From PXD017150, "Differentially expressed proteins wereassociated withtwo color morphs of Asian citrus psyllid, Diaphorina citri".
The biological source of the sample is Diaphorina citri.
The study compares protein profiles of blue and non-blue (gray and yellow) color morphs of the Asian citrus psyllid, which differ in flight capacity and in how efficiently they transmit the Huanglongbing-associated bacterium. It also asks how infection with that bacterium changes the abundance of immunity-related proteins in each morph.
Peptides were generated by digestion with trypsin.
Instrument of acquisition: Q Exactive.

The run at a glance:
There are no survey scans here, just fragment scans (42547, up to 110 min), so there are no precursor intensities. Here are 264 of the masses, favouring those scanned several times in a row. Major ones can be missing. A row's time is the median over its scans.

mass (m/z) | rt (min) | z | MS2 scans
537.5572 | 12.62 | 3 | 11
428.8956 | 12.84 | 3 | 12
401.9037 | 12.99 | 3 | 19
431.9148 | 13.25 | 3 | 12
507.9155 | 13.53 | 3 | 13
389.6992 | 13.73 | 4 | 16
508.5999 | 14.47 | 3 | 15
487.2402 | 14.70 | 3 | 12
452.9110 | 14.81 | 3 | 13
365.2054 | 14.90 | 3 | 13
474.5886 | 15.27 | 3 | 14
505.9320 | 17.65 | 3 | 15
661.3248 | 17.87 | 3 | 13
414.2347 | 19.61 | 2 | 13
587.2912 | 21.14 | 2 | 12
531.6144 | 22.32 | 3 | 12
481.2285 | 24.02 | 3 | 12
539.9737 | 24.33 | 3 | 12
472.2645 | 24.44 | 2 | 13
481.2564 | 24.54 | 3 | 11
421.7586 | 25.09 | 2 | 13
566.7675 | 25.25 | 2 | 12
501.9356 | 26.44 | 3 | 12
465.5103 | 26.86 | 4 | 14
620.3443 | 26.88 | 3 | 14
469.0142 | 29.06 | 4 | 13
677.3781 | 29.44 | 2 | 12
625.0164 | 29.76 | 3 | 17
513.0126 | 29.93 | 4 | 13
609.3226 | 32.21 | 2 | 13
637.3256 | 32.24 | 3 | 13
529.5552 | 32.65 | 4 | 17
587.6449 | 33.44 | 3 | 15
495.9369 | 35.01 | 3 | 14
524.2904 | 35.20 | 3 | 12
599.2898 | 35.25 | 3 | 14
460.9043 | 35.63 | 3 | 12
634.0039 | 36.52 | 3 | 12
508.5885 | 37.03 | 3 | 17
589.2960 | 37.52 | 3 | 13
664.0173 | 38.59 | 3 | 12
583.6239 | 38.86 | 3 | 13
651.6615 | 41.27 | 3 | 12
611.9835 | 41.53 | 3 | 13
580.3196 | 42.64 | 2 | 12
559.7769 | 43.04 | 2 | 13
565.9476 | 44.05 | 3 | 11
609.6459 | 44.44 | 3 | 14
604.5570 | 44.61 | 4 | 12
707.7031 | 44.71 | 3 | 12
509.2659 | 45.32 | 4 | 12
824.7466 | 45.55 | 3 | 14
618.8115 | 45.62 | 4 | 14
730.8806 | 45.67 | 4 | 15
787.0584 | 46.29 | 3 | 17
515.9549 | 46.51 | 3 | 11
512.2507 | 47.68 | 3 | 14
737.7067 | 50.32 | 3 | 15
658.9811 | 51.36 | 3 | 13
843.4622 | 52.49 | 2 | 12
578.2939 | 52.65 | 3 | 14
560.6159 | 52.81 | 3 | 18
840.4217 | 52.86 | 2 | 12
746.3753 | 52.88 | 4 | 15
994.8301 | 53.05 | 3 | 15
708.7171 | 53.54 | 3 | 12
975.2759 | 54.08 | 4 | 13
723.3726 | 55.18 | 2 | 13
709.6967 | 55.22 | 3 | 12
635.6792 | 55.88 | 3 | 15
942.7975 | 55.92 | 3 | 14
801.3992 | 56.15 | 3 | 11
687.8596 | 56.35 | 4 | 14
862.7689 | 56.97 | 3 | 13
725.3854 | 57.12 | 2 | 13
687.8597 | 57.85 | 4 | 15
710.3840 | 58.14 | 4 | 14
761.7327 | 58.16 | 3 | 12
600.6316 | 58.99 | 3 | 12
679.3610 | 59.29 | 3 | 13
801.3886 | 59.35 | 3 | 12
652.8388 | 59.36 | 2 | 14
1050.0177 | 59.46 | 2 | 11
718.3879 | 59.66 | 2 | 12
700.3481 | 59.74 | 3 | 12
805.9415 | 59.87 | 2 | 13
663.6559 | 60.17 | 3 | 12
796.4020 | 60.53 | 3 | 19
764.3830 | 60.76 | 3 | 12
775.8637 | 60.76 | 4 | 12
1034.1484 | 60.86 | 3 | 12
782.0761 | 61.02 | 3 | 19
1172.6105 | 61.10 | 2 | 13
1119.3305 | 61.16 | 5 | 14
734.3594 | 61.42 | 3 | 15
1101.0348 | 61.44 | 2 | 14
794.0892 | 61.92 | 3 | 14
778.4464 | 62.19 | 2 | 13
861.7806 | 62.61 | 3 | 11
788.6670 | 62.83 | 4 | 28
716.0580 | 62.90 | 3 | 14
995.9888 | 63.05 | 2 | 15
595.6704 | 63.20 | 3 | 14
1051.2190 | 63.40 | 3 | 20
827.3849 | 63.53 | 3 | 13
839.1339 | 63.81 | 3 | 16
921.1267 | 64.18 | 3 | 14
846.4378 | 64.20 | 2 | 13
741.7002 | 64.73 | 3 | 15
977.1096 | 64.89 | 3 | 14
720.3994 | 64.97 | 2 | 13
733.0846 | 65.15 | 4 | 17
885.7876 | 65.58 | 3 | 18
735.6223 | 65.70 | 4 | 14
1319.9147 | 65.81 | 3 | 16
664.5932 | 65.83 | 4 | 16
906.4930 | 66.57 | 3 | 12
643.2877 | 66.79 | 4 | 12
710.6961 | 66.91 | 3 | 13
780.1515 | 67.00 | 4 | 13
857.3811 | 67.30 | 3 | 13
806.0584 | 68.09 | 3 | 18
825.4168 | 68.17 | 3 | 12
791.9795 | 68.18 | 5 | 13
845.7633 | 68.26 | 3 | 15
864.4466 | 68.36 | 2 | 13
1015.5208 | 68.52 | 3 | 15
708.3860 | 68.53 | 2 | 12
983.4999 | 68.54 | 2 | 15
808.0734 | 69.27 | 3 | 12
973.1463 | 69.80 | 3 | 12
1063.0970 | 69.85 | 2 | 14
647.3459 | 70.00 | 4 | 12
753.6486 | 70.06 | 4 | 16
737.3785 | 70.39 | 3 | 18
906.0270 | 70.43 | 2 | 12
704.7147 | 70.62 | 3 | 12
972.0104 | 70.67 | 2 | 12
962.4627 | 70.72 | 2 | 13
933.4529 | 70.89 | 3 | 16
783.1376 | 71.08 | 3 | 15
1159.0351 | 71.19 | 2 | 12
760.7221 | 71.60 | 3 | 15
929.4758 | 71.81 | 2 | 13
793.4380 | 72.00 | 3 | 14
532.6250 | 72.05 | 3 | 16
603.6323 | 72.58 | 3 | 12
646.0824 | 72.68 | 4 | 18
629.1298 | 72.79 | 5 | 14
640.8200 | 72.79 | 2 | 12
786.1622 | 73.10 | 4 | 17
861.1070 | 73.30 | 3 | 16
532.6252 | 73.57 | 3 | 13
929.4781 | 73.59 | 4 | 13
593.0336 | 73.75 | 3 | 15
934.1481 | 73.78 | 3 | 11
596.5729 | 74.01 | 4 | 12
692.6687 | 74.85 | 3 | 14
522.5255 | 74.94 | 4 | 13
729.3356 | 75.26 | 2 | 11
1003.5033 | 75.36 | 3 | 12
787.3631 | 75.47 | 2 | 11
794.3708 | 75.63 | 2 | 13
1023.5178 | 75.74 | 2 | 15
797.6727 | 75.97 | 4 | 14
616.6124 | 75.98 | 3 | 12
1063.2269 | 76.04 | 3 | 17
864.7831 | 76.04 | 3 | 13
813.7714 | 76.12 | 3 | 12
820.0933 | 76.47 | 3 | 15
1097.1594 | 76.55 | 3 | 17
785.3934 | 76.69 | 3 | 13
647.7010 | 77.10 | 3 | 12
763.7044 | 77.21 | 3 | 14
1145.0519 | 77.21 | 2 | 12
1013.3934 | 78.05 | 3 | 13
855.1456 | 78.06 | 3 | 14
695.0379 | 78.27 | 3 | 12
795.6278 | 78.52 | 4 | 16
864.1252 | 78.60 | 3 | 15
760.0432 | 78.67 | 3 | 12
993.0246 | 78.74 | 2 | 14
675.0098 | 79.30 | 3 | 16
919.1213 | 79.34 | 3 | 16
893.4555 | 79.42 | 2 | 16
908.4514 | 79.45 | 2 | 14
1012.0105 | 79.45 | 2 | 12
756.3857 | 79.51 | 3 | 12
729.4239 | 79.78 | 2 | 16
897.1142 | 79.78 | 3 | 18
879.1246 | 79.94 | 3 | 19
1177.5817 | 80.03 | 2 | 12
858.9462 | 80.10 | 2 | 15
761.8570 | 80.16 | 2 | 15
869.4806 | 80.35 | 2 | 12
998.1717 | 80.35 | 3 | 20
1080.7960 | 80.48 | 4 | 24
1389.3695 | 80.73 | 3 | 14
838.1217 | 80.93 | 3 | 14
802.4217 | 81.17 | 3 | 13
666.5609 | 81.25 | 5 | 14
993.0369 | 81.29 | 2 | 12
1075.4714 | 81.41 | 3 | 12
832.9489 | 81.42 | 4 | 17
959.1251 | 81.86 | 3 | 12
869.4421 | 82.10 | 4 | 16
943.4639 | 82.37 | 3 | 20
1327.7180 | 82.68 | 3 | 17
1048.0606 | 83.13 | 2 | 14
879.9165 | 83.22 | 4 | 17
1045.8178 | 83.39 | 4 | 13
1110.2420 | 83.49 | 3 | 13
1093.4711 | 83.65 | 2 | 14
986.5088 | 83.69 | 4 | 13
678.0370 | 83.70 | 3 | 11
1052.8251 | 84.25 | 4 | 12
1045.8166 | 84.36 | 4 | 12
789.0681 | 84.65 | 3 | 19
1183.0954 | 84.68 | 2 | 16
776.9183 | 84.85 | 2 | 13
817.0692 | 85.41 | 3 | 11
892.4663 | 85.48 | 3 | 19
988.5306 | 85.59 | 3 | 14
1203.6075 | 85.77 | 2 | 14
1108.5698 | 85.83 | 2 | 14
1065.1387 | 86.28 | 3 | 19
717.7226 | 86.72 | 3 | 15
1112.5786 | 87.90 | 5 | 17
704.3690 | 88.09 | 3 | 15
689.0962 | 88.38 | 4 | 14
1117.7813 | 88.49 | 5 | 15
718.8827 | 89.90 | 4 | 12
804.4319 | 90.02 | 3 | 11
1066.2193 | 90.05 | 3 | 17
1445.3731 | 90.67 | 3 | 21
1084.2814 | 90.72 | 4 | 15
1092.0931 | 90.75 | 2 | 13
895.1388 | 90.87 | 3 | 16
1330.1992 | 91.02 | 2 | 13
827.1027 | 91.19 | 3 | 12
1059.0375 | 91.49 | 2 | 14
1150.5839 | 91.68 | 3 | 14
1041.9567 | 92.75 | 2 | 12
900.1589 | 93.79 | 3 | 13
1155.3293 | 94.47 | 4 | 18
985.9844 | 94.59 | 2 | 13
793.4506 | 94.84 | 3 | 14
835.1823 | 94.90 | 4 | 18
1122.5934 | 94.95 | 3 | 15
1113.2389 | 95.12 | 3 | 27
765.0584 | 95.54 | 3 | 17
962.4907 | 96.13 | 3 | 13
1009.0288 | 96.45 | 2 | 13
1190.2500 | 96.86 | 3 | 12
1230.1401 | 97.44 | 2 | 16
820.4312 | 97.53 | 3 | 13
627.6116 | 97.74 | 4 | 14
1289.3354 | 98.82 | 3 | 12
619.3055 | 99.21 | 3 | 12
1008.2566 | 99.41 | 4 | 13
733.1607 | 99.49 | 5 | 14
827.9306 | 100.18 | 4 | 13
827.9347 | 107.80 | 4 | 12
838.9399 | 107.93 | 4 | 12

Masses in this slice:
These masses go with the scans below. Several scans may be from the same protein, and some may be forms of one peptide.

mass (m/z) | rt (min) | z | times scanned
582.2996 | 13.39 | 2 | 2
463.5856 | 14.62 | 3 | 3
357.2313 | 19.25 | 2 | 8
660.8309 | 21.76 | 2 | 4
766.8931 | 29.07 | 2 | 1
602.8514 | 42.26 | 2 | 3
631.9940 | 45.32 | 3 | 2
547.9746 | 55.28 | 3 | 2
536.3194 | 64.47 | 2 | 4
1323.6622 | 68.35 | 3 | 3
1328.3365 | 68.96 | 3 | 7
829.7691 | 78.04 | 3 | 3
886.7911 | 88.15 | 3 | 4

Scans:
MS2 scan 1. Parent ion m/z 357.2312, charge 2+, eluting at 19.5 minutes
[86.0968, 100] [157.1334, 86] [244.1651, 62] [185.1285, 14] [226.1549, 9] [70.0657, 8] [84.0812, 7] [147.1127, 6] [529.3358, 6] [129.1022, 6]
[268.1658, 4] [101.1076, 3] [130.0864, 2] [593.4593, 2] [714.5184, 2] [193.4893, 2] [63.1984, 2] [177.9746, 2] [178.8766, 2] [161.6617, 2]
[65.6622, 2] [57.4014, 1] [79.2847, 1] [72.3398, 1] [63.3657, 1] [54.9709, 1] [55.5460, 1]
What each peak is:
147.1127  y(1) +K
244.1651  y(2) +P
529.3358  y(5) +ATL
185.1285  b(2) +AI
129.1022  y(1)-H2O
130.0864  y(1)-NH3
226.1549  y(2)-H2O
157.1334  a(2)
70.0657  imm P
84.0812  imm K-NH3
86.0968  imm L/I
101.1076  imm K
Possible peptides:
1) AIATLPK, very likely
Source protein: Endocuticle structural glycoprotein SgAbd-2-like isoform X1 (LOC103512170, A0A1S4EFG5)

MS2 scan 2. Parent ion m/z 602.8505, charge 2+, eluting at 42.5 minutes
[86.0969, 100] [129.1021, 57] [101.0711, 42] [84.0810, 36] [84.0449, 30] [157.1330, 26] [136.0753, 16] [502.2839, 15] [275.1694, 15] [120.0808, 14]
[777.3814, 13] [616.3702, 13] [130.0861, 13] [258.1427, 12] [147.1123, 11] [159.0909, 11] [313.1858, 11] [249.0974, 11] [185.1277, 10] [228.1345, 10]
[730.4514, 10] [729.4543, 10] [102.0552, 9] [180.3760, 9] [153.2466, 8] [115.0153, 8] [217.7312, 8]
What each peak is:
147.1123  y(1) +K
275.1694  y(2) +Q
616.3702  y(5) +ELV
729.4543  y(6) +I
185.1277  b(2) +LA
313.1858  b(3) +Q
129.1021  y(1)-H2O
130.0861  y(1)-NH3
258.1427  y(2)-NH3
157.1330  a(2)
228.1345  internal VQ
84.0449  imm E-H2O
84.0810  imm K-NH3
86.0969  imm L/I
101.0711  imm Q
102.0552  imm E
136.0753  imm Y
Possible peptides:
1) LAQYIELVQK, near certain
Source protein: Lamin Dm0 (LOC103510146, A0A1S3D420)

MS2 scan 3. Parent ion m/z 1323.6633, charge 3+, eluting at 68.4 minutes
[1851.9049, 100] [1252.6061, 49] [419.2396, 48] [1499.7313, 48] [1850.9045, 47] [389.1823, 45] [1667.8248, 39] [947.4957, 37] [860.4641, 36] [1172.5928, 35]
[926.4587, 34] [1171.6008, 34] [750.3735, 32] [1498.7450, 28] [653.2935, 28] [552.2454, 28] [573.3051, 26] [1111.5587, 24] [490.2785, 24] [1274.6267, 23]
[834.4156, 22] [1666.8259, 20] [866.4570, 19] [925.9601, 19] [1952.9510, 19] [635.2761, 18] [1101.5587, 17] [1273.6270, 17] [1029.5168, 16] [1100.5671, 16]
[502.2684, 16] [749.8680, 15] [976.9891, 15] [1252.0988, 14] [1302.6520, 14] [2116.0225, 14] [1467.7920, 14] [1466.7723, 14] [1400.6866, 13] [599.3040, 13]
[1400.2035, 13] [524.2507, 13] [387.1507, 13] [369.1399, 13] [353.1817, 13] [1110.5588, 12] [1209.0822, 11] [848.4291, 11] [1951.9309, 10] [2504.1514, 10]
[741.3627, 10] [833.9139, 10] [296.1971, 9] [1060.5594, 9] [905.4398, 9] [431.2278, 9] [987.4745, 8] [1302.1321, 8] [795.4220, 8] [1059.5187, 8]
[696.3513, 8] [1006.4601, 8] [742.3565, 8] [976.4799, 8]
What each peak is:
419.2396  y(3) +PFR
490.2785  y(4) +A
860.4641  y(8)
947.4957  y(9) +S
1110.5588  y(10) +Y
1273.6270  y(11) +Y
1498.7450  y(13) +PQ
749.8680  y(13)^2+
1666.8259  y(15) +PA
833.9139  y(15)^2+
1850.9045  y(17) +PS
925.9601  y(17)^2+
1951.9309  y(18) +T
976.4799  y(18)^2+
1252.0988  y(22)^2+
599.3040  b(5)
696.3513  b(6) +P
795.4220  b(7) +V
866.4570  b(8) +A
1029.5168  b(9) +Y
1100.5671  b(10) +A
1171.6008  b(11) +A
1466.7723  b(14) +PVV
741.3627  y(13)-NH3^2+
296.1971  internal PVV
353.1817  internal PSPA
369.1399  internal EEQ-H2O
387.1507  internal EEQ
389.1823  internal PQY
431.2278  internal PVAY
502.2684  internal PVAYA
552.2454  internal PQYY
573.3051  internal PVAYAA
653.2935  internal PQYYT
926.4587  y(17)^2+ 13C
976.9891  y(18)^2+ 13C
1274.6267  y(11) 13C
1667.8248  y(15) 13C
1851.9049  y(17) 13C
Possible peptides:
1) LVEEQPVAYAAPVVPQYYTPSPAPQYYSPTTAAPFR, near certain
Source protein: Endocuticle structural glycoprotein SgAbd-2-like isoform X1 (LOC103512170, A0A1S4EFG5)

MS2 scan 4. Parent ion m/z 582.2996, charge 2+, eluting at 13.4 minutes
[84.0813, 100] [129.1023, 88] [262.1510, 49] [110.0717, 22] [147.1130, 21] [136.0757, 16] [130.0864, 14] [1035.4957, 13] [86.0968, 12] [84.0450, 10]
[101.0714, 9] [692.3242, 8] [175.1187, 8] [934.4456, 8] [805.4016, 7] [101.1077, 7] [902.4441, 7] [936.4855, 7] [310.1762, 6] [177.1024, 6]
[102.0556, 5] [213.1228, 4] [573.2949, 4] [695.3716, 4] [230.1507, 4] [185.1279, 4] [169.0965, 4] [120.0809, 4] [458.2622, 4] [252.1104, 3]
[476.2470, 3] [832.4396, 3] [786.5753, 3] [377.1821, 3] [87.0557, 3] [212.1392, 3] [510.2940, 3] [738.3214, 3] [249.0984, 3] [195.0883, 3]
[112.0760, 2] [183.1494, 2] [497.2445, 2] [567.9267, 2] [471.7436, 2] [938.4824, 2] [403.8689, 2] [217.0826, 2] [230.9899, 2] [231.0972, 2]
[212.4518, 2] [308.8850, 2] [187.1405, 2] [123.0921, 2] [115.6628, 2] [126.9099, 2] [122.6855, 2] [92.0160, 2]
What each peak is:
175.1187  y(1) +R
262.1510  y(2) +S
377.1821  y(3) +D
476.2470  y(4) +V
692.3242  y(6) +SE
805.4016  y(7) +L
934.4456  y(8) +E
1035.4957  y(9) +T
230.1507  b(2) +KT
902.4441  b(8)
212.1392  b(2)-H2O
213.1228  b(2)-NH3
101.1077  a(1)
573.2949  parent-H2O^2+
84.0450  imm E-H2O
84.0813  imm K-NH3
86.0968  imm L/I
102.0556  imm E
Possible peptides:
1) KTELSEVDSR, near certain
Source protein: Lamin Dm0 (LOC103510146, A0A1S3D420)

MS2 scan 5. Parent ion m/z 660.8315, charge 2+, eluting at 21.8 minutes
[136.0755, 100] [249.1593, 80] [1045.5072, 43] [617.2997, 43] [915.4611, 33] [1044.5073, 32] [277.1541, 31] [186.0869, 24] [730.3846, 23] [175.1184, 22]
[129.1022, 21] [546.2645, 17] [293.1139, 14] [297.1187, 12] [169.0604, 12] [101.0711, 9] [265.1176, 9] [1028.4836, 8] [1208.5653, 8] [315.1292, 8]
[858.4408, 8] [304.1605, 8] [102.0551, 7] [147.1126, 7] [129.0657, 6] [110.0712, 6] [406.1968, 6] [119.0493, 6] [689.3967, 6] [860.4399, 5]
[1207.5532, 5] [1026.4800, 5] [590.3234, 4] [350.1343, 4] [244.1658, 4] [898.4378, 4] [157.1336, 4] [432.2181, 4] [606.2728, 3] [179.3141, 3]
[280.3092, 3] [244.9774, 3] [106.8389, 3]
What each peak is:
175.1184  y(1) +R
304.1605  y(2) +E
432.2181  y(3) +Q
546.2645  y(4) +N
617.2997  y(5) +A
730.3846  y(6) +L
858.4408  y(7) +Q
915.4611  y(8) +G
1044.5073  y(9) +E
277.1541  b(2) +IY
406.1968  b(3) +E
898.4378  y(8)-NH3
249.1593  a(2)
186.0869  internal GQ
265.1176  internal YE-CO
293.1139  internal YE
297.1187  internal EGQ-H2O
315.1292  internal EGQ
350.1343  internal YEG
101.0711  imm Q
102.0551  imm E
136.0755  imm Y
Possible peptides:
1) IYEGQLANQER, near certain
Source protein: Lamin Dm0 (LOC103510146, A0A1S3D420)

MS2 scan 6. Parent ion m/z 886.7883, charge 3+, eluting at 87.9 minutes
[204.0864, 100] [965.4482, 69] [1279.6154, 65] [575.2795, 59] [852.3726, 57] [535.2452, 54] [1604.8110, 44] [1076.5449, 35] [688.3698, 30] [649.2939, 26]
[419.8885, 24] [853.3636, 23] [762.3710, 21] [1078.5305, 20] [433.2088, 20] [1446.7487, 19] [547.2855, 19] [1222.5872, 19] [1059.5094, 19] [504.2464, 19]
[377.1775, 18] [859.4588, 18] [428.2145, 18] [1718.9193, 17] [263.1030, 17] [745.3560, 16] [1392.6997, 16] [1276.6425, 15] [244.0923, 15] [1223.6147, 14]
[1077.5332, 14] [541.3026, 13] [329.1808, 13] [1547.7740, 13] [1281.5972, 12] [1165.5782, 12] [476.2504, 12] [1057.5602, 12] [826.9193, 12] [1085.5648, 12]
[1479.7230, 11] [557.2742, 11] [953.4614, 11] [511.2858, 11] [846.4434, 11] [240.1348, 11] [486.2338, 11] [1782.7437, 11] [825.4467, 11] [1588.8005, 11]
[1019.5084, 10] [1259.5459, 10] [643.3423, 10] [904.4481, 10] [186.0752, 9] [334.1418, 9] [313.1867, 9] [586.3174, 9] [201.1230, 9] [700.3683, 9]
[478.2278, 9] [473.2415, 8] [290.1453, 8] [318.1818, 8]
What each peak is: -
Possible peptides: no reliable match

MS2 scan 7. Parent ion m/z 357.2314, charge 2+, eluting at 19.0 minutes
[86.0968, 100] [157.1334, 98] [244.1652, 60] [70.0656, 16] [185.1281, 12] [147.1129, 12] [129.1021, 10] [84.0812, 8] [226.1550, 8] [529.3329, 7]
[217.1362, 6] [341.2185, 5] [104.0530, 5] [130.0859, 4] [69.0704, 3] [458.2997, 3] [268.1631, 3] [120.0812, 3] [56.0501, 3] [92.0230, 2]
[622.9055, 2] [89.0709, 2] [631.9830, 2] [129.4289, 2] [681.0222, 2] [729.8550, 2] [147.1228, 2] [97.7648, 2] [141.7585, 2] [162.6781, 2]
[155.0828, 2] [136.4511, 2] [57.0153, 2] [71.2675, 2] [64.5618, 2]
The same precursor as scan 1. The peaks in common include that scan's b(2), y(1), y(2) and y(5).
What each peak is:
147.1129  y(1) +K
244.1652  y(2) +P
458.2997  y(4) +TL
529.3329  y(5) +A
185.1281  b(2) +AI
129.1021  y(1)-H2O
130.0859  y(1)-NH3
226.1550  y(2)-H2O
157.1334  a(2)
70.0656  imm P
84.0812  imm K-NH3
86.0968  imm L/I
Possible peptides:
1) AIATLPK, very likely
Source protein: Endocuticle structural glycoprotein SgAbd-2-like isoform X1 (LOC103512170, A0A1S4EFG5)

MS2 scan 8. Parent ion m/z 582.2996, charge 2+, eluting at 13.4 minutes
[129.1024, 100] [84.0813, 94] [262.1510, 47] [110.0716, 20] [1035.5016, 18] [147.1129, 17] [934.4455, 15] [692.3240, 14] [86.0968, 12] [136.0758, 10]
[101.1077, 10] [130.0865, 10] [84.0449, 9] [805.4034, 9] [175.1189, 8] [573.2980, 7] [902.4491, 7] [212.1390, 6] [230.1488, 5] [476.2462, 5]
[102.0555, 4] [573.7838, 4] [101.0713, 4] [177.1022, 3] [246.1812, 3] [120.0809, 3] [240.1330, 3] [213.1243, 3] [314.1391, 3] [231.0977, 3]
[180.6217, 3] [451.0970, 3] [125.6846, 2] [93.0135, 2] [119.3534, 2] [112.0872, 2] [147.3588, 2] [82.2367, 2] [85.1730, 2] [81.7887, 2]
Same precursor as scan 4 and at about the same time. Recurring here: scan 4's b(8), y(1), y(2), y(4), y(6), y(7), y(8) and y(9).
What each peak is:
175.1189  y(1) +R
262.1510  y(2) +S
476.2462  y(4) +VD
692.3240  y(6) +SE
805.4034  y(7) +L
934.4455  y(8) +E
1035.5016  y(9) +T
230.1488  b(2) +KT
902.4491  b(8)
212.1390  b(2)-H2O
213.1243  b(2)-NH3
101.1077  a(1)
573.2980  parent-H2O^2+
573.7838  parent-NH3^2+
84.0449  imm E-H2O
84.0813  imm K-NH3
86.0968  imm L/I
102.0555  imm E
112.0872  imm R-NH3
Possible peptides:
1) KTELSEVDSR, near certain
Source protein: Lamin Dm0 (LOC103510146, A0A1S3D420)

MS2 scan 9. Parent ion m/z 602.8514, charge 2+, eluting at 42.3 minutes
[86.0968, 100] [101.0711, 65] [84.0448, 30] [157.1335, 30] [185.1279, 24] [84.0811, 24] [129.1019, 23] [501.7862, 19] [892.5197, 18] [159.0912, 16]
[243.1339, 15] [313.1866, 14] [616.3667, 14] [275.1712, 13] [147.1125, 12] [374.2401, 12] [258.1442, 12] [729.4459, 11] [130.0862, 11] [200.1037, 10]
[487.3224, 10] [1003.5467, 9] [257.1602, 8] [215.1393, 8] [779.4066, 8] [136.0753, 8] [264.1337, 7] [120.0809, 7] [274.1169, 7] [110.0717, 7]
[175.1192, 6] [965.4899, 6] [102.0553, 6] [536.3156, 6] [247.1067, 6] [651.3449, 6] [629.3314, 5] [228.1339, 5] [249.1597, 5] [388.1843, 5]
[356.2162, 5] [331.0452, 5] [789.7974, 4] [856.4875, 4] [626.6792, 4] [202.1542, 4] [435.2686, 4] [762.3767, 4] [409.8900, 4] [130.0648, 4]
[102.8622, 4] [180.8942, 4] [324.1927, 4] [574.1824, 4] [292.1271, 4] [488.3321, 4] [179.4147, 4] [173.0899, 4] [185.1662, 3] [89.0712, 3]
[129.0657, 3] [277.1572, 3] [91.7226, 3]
The same precursor as scan 2 and at about the same time. Shared peaks include scan 2's b(2), b(3), y(1), y(2), y(5) and y(6).
What each peak is:
147.1125  y(1) +K
275.1712  y(2) +Q
374.2401  y(3) +V
487.3224  y(4) +L
616.3667  y(5) +E
729.4459  y(6) +I
892.5197  y(7) +Y
185.1279  b(2) +LA
313.1866  b(3) +Q
129.1019  y(1)-H2O
130.0862  y(1)-NH3
257.1602  y(2)-H2O
258.1442  y(2)-NH3
1003.5467  y(8)-NH3
501.7862  y(8)-H2O^2+
157.1335  a(2)
200.1037  internal AQ
215.1393  internal IE-CO
228.1339  internal VQ
243.1339  internal IE
264.1337  internal QY-CO
292.1271  internal QY
356.2162  internal IEL
84.0448  imm E-H2O
84.0811  imm K-NH3
86.0968  imm L/I
101.0711  imm Q
102.0553  imm E
136.0753  imm Y
Possible peptides:
1) LAQYIELVQK, near certain
Source protein: Lamin Dm0 (LOC103510146, A0A1S3D420)

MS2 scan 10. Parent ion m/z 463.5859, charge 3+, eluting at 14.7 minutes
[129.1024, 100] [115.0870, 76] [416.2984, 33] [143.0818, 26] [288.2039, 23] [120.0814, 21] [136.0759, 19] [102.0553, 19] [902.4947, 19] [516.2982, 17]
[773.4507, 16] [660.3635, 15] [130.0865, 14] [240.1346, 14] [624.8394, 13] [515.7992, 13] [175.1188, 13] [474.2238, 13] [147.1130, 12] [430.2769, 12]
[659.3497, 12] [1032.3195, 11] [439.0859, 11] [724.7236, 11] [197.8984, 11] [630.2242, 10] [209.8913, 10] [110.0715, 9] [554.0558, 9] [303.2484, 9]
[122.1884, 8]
What each peak is:
147.1130  y(1) +K
416.2984  y(3) +IR
660.3635  y(5) +ED
773.4507  y(6) +I
902.4947  y(7) +E
515.7992  y(8)^2+ +K
659.3497  y(11)^2+ +ASE
143.0818  b(2) +AA
129.1024  y(1)-H2O
130.0865  y(1)-NH3
115.0870  a(2)
102.0553  imm E
Possible peptides:
1) AASEKEIEDIRK, near certain
Source protein: Lamin Dm0 (LOC103510146, A0A1S3D420)

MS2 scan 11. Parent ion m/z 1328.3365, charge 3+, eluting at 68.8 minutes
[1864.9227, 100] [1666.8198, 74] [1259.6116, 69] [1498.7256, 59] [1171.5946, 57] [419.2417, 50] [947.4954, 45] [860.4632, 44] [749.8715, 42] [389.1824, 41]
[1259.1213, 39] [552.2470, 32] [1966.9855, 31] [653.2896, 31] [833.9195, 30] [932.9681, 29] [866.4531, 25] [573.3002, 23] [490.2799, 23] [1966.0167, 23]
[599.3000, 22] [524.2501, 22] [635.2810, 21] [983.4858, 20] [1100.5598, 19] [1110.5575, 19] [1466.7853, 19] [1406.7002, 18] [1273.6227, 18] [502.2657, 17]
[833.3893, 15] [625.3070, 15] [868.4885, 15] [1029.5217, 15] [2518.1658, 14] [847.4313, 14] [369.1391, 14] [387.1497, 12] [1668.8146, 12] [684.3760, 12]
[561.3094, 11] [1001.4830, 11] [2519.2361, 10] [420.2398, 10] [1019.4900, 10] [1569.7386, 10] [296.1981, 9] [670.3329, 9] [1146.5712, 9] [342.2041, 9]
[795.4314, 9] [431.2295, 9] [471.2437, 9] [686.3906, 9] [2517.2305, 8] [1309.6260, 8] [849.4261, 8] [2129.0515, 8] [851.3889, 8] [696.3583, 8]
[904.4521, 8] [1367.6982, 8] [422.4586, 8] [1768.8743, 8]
What each peak is: -
Possible peptides: unassigned

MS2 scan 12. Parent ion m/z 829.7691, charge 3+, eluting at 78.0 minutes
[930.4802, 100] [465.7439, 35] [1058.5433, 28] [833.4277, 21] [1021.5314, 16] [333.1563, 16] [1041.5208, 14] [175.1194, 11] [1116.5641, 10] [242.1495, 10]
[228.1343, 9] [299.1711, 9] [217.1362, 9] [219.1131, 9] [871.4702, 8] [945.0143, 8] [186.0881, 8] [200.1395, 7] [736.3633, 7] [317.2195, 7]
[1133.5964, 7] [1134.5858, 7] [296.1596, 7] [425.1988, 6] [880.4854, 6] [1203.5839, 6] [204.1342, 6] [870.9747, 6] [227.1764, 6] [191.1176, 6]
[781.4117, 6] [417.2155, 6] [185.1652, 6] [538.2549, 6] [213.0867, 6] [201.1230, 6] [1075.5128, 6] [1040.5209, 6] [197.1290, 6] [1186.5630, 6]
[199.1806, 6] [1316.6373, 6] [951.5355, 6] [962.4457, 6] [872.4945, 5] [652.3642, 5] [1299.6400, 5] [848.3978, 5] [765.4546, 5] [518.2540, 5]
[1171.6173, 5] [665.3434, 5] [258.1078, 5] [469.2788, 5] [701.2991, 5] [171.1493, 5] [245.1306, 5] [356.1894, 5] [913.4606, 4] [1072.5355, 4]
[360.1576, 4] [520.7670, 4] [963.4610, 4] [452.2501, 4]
What each peak is:
175.1194  y(1) +R
665.3434  y(6)
736.3633  y(7) +A
833.4277  y(8) +P
417.2155  y(8)^2+
930.4802  y(9) +P
465.7439  y(9)^2+
1058.5433  y(10) +Q
1171.6173  y(11) +I
245.1306  b(2) +ML
360.1576  b(3) +D
848.3978  b(7)
962.4457  b(9) +GG
1075.5128  b(10) +L
1203.5839  b(11) +Q
913.4606  y(9)-NH3
1040.5209  y(10)-H2O
1041.5208  y(10)-NH3
520.7670  y(10)-H2O^2+
1186.5630  b(11)-NH3
1299.6400  b(12)-NH3
217.1362  a(2)
186.0881  internal AN
191.1176  internal AF-CO
199.1806  internal LI-CO
200.1395  internal NI-CO
219.1131  internal AF
227.1764  internal LI
228.1343  internal NI
242.1495  internal LQ
299.1711  internal GLQ
Possible peptides:
1) MLDFNNIGGLQLIQPPANTAFGR, near certain
Source protein: Small ribosomal subunit protein eS17 (Q0PXZ4)

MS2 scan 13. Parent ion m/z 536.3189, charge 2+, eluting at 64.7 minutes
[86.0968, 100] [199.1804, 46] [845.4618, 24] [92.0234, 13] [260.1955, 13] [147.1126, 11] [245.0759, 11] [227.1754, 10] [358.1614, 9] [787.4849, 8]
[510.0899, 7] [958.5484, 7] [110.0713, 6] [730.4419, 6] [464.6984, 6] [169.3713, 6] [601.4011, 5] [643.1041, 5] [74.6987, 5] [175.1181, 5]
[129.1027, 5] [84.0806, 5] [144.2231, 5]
What each peak is:
147.1126  y(1) +K
260.1955  y(2) +L
601.4011  y(5) +LLD
730.4419  y(6) +E
845.4618  y(7) +D
958.5484  y(8) +L
227.1754  b(2) +LL
129.1027  y(1)-H2O
199.1804  a(2)
245.0759  internal DE
358.1614  internal LDE
84.0806  imm K-NH3
86.0968  imm L/I
Possible peptides:
1) LLDELLDLK, near certain
Source protein: Lamin Dm0 (LOC103510146, A0A1S3D420)

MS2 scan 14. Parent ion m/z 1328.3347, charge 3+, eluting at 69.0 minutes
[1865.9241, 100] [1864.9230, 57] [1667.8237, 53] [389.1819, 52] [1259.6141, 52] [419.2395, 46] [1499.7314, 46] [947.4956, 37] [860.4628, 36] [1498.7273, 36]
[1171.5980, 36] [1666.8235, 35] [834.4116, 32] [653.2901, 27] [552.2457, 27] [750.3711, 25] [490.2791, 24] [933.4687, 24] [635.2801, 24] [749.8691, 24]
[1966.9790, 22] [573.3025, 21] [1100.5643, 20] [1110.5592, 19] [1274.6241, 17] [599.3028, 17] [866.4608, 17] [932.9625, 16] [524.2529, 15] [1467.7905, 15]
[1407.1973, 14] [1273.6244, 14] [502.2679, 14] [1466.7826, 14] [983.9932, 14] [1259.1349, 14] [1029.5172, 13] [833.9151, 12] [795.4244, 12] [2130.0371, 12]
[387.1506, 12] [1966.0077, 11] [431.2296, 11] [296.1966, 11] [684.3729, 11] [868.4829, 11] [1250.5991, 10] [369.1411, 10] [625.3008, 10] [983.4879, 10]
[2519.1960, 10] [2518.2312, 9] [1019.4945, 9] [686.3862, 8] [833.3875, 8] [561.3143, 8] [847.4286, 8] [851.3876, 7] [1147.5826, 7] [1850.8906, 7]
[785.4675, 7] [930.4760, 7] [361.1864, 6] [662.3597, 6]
What each peak is: -
Possible peptides: unknown

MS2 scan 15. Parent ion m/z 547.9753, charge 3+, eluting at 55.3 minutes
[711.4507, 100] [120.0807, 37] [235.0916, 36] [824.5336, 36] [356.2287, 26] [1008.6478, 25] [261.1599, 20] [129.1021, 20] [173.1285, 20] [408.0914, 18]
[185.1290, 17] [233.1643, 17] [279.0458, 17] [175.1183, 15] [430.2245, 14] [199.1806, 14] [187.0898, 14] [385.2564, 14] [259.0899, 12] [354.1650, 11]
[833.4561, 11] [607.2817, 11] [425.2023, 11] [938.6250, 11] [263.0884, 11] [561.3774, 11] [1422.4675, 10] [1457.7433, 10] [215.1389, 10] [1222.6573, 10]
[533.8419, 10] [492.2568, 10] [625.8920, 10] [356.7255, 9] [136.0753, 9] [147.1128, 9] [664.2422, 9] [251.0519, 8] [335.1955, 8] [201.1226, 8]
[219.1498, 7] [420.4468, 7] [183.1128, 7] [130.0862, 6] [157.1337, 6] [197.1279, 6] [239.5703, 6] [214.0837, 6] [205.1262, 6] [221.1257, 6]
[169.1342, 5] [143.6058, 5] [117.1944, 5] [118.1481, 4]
What each peak is:
175.1183  y(1) +R
385.2564  y(3) +PL
711.4507  y(6) +PTK
356.2287  y(6)^2+
824.5336  y(7) +I
1008.6478  y(9) +AI
561.3774  y(10)^2+ +I
625.8920  y(11)^2+ +E
263.0884  b(2) +IC(mmts)
235.0916  a(2)
408.0914  internal C(mmts)EE
Possible peptides:
1) IC(mmts)EEIAIIPTKPLR, near certain
Source protein: Small ribosomal subunit protein eS17 (Q0PXZ4)

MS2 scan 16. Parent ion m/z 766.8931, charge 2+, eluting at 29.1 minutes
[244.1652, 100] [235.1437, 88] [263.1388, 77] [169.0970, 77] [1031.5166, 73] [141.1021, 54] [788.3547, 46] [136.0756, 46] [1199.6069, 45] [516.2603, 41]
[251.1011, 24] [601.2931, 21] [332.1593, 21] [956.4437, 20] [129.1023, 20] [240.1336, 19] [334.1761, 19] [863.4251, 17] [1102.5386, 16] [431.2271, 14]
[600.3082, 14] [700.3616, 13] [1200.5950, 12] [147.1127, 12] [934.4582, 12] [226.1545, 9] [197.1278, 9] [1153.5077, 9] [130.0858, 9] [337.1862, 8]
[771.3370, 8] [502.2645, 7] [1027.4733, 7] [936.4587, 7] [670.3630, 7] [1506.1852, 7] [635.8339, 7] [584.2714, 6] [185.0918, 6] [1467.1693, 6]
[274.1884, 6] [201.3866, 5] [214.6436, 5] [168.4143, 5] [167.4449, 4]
What each peak is:
147.1127  y(1) +K
244.1652  y(2) +P
601.2931  y(5) +NQD
700.3616  y(6) +V
863.4251  y(7) +Y
934.4582  y(8) +A
1031.5166  y(9) +P
516.2603  y(9)^2+
1102.5386  y(10) +A
1199.6069  y(11) +P
600.3082  y(11)^2+
263.1388  b(2) +VY
334.1761  b(3) +A
431.2271  b(4) +P
502.2645  b(5) +A
670.3630  b(7) +PA
129.1023  y(1)-H2O
130.0858  y(1)-NH3
226.1545  y(2)-H2O
584.2714  y(5)-NH3
235.1437  a(2)
141.1021  internal AP-CO
169.0970  internal AP
240.1336  internal APA
332.1593  internal YAP
337.1862  internal APAP
136.0756  imm Y
Possible peptides:
1) VYAPAPAYVNQDPK, near certain
Source protein: Endocuticle structural glycoprotein SgAbd-2-like isoform X1 (LOC103512170, A0A1S4EFG5)

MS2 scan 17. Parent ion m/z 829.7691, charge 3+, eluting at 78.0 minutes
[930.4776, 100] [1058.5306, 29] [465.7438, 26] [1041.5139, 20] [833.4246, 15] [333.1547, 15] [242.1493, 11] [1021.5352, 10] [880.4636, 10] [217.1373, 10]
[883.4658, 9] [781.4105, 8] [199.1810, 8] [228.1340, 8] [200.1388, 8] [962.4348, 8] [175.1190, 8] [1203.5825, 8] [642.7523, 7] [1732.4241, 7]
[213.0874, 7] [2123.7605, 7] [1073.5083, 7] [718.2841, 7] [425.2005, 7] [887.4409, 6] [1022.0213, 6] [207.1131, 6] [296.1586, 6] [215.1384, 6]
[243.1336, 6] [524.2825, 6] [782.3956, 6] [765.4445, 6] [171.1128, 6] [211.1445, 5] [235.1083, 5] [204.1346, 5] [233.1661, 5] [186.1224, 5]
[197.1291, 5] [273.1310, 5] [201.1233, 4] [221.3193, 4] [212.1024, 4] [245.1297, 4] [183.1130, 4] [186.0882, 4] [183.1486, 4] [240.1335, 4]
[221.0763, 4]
The same precursor as scan 12 and at about the same time. Recurring here: that scan's b(2), b(9), b(11), y(1), y(8), y(9), y(9)^2+ and y(10).
What each peak is:
175.1190  y(1) +R
833.4246  y(8)
930.4776  y(9) +P
465.7438  y(9)^2+
1058.5306  y(10) +Q
245.1297  b(2) +ML
962.4348  b(9)
1203.5825  b(11) +LQ
1041.5139  y(10)-NH3
718.2841  b(6)-NH3
217.1373  a(2)
171.1128  internal IG
186.0882  internal AN
200.1388  internal NI-CO
228.1340  internal NI
242.1493  internal LQ
Possible peptides:
1) MLDFNNIGGLQLIQPPANTAFGR, very likely
Source protein: Small ribosomal subunit protein eS17 (Q0PXZ4)

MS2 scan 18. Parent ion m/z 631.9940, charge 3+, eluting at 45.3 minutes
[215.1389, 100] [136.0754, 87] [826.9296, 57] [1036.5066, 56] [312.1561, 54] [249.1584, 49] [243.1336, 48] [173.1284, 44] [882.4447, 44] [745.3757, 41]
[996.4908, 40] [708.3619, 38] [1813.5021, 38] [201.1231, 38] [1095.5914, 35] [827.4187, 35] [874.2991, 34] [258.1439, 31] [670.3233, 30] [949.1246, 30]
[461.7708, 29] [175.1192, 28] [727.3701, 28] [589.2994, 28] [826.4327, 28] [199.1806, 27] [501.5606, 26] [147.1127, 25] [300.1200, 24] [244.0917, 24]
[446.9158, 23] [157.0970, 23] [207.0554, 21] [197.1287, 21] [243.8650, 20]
What each peak is:
147.1127  y(1) +K
745.3757  y(6)
882.4447  y(7) +H
996.4908  y(8) +N
826.4327  y(14)^2+
243.1336  b(2) +LE
258.1439  y(2)-H2O
727.3701  y(6)-H2O
312.1561  b(3)-H2O
215.1389  a(2)
Possible peptides:
1) LESLLNEVNHNLNQEK, very likely
Source protein: Lamin Dm0 (LOC103510146, A0A1S3D420)

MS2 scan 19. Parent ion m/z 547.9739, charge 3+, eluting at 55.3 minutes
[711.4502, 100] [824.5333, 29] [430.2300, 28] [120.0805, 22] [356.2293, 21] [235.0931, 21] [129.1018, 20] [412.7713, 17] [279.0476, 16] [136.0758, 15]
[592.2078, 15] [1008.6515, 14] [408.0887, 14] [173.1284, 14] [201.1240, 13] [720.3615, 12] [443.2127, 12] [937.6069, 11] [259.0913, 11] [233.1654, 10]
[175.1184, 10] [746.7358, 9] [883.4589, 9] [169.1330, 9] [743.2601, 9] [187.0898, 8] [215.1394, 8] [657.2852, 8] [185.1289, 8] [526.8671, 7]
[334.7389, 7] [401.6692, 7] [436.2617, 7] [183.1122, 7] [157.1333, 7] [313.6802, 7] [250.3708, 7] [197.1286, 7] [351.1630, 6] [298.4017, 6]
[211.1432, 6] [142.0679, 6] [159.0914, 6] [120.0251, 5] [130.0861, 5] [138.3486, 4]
The same precursor as scan 15 and at about the same time. The peaks in common include scan 15's y(1), y(6), y(6)^2+, y(7) and y(9).
What each peak is:
175.1184  y(1) +R
711.4502  y(6)
356.2293  y(6)^2+
824.5333  y(7) +I
412.7713  y(7)^2+
937.6069  y(8) +I
1008.6515  y(9) +A
235.0931  a(2)
408.0887  internal C(mmts)EE
443.2127  internal EEIA
Possible peptides:
1) IC(mmts)EEIAIIPTKPLR, very likely
Source protein: Small ribosomal subunit protein eS17 (Q0PXZ4)

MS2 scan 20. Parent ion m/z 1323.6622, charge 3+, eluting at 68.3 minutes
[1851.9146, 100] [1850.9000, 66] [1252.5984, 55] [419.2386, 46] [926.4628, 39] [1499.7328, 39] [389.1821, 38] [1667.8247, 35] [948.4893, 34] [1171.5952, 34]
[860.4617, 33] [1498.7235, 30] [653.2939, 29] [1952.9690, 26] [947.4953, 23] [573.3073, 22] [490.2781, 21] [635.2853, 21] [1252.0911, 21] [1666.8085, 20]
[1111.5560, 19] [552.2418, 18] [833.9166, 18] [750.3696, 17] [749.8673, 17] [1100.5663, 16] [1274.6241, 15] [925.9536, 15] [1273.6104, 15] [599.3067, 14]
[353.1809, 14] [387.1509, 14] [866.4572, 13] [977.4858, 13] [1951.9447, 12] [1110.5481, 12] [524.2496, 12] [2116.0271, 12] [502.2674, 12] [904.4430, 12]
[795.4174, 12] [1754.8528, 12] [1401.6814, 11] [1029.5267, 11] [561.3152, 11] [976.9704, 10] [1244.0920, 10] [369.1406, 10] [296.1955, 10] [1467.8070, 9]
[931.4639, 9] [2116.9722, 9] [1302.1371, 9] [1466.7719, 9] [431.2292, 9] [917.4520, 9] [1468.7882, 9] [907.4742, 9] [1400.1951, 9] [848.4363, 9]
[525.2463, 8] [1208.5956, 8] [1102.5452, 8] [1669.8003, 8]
Same precursor as scan 3 and at about the same time. Shared peaks include scan 3's y(13), y(13)^2+, y(15), y(15)^2+, y(17), y(17)^2+, y(18) and y(22)^2+.
What each peak is:
419.2386  y(3) +PFR
490.2781  y(4) +A
561.3152  y(5) +A
860.4617  y(8) +PTT
947.4953  y(9) +S
1110.5481  y(10) +Y
1273.6104  y(11) +Y
1401.6814  y(12) +Q
1498.7235  y(13) +P
749.8673  y(13)^2+
1666.8085  y(15) +PA
833.9166  y(15)^2+
1850.9000  y(17) +PS
925.9536  y(17)^2+
1951.9447  y(18) +T
1252.0911  y(22)^2+
599.3067  b(5)
795.4174  b(7) +PV
866.4572  b(8) +A
1029.5267  b(9) +Y
1100.5663  b(10) +A
1171.5952  b(11) +A
1466.7719  b(14) +PVV
917.4520  y(17)-NH3^2+
848.4363  b(8)-H2O
296.1955  internal PVV
353.1809  internal PSPA
369.1406  internal EEQ-H2O
387.1509  internal EEQ
389.1821  internal PQY
431.2292  internal PVAY
502.2674  internal PVAYA
552.2418  internal PQYY
653.2939  internal PQYYT
750.3696  y(13)^2+ 13C
1252.5984  y(22)^2+ 13C
1274.6241  y(11) 13C
1499.7328  y(13) 13C
1667.8247  y(15) 13C
1851.9146  y(17) 13C
Possible peptides:
1) LVEEQPVAYAAPVVPQYYTPSPAPQYYSPTTAAPFR, near certain
Source protein: Endocuticle structural glycoprotein SgAbd-2-like isoform X1 (LOC103512170, A0A1S4EFG5)

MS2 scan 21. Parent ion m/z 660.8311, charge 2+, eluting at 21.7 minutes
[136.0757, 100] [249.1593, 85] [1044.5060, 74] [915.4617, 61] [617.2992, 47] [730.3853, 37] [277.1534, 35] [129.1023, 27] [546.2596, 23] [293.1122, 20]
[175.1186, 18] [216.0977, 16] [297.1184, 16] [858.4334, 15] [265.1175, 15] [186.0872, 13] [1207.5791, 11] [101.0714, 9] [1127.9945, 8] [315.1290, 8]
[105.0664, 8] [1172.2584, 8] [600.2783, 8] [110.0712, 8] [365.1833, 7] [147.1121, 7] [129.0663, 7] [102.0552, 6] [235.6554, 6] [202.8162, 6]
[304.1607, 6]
The same precursor as scan 5 and at about the same time. The peaks in common include scan 5's y(1), y(2), y(4), y(5), y(6), y(7), y(8) and y(9).
What each peak is:
175.1186  y(1) +R
304.1607  y(2) +E
546.2596  y(4) +NQ
617.2992  y(5) +A
730.3853  y(6) +L
858.4334  y(7) +Q
915.4617  y(8) +G
1044.5060  y(9) +E
1207.5791  y(10) +Y
277.1534  b(2) +IY
600.2783  y(5)-NH3
249.1593  a(2)
186.0872  internal GQ
265.1175  internal YE-CO
293.1122  internal YE
297.1184  internal EGQ-H2O
315.1290  internal EGQ
101.0714  imm Q
102.0552  imm E
136.0757  imm Y
Possible peptides:
1) IYEGQLANQER, near certain
Source protein: Lamin Dm0 (LOC103510146, A0A1S3D420)

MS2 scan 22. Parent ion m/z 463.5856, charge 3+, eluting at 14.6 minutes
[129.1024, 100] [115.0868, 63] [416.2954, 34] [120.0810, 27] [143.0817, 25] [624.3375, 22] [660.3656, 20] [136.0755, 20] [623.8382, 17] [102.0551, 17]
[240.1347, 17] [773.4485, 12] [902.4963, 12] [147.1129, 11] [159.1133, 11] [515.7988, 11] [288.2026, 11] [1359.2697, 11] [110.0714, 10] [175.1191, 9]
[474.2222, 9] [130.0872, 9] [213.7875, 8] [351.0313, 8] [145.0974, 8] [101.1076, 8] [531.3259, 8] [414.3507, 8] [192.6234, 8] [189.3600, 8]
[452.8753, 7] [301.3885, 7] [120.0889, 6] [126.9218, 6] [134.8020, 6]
Same precursor as scan 10 and at about the same time. Recurring here: scan 10's b(2), y(1), y(3), y(5), y(6), y(7) and y(8)^2+.
What each peak is:
147.1129  y(1) +K
416.2954  y(3) +IR
531.3259  y(4) +D
660.3656  y(5) +E
773.4485  y(6) +I
902.4963  y(7) +E
515.7988  y(8)^2+ +K
623.8382  y(10)^2+ +SE
143.0817  b(2) +AA
129.1024  y(1)-H2O
130.0872  y(1)-NH3
115.0868  a(2)
474.2222  internal SEKE
101.1076  imm K
102.0551  imm E
624.3375  y(10)^2+ 13C
Possible peptides:
1) AASEKEIEDIRK, near certain
Source protein: Lamin Dm0 (LOC103510146, A0A1S3D420)

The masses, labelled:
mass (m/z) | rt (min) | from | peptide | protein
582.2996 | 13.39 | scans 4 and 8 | KTELSEVDSR | Lamin Dm0 (A0A1S3D420)
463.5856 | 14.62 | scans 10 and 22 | AASEKEIEDIRK | Lamin Dm0 (A0A1S3D420)
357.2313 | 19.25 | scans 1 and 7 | AIATLPK | Endocuticle structural glycoprotein SgAbd-2-like isoform X1 (A0A1S4EFG5)
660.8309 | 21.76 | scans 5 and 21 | IYEGQLANQER | Lamin Dm0 (A0A1S3D420)
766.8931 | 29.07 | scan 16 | VYAPAPAYVNQDPK | Endocuticle structural glycoprotein SgAbd-2-like isoform X1 (A0A1S4EFG5)
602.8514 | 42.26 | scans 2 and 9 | LAQYIELVQK | Lamin Dm0 (A0A1S3D420)
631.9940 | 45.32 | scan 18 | LESLLNEVNHNLNQEK | Lamin Dm0 (A0A1S3D420)
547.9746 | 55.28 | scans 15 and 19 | IC(mmts)EEIAIIPTKPLR | Small ribosomal subunit protein eS17 (Q0PXZ4)
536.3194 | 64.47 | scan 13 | LLDELLDLK | Lamin Dm0 (A0A1S3D420)
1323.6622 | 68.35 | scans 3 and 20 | LVEEQPVAYAAPVVPQYYTPSPAPQYYSPTTAAPFR | Endocuticle structural glycoprotein SgAbd-2-like isoform X1 (A0A1S4EFG5)
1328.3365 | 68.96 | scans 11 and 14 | unlabelled | -
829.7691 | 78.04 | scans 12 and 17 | MLDFNNIGGLQLIQPPANTAFGR | Small ribosomal subunit protein eS17 (Q0PXZ4)
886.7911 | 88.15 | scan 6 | unlabelled | -

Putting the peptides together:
- Scans 1, 3, 7, 16 and 20: 3 peptides of Endocuticle structural glycoprotein SgAbd-2-like isoform X1 (LOC103512170, A0A1S4EFG5). These scans cover residues 23-36 and 129-171 of its 175 residues.
- Scans 2, 4, 5, 8, 9, 10, 13, 18, 21 and 22: 6 peptides of Lamin Dm0 (LOC103510146, A0A1S3D420). These scans cover residues 70-79, 107-118, 137-145, 165-180, 254-263 and 297-307 of its 413 residues.
- Scans 12, 15, 17 and 19: 2 peptides of Small ribosomal subunit protein eS17 (Q0PXZ4). These scans cover residues 34-47 and 108-130 of its 132 residues.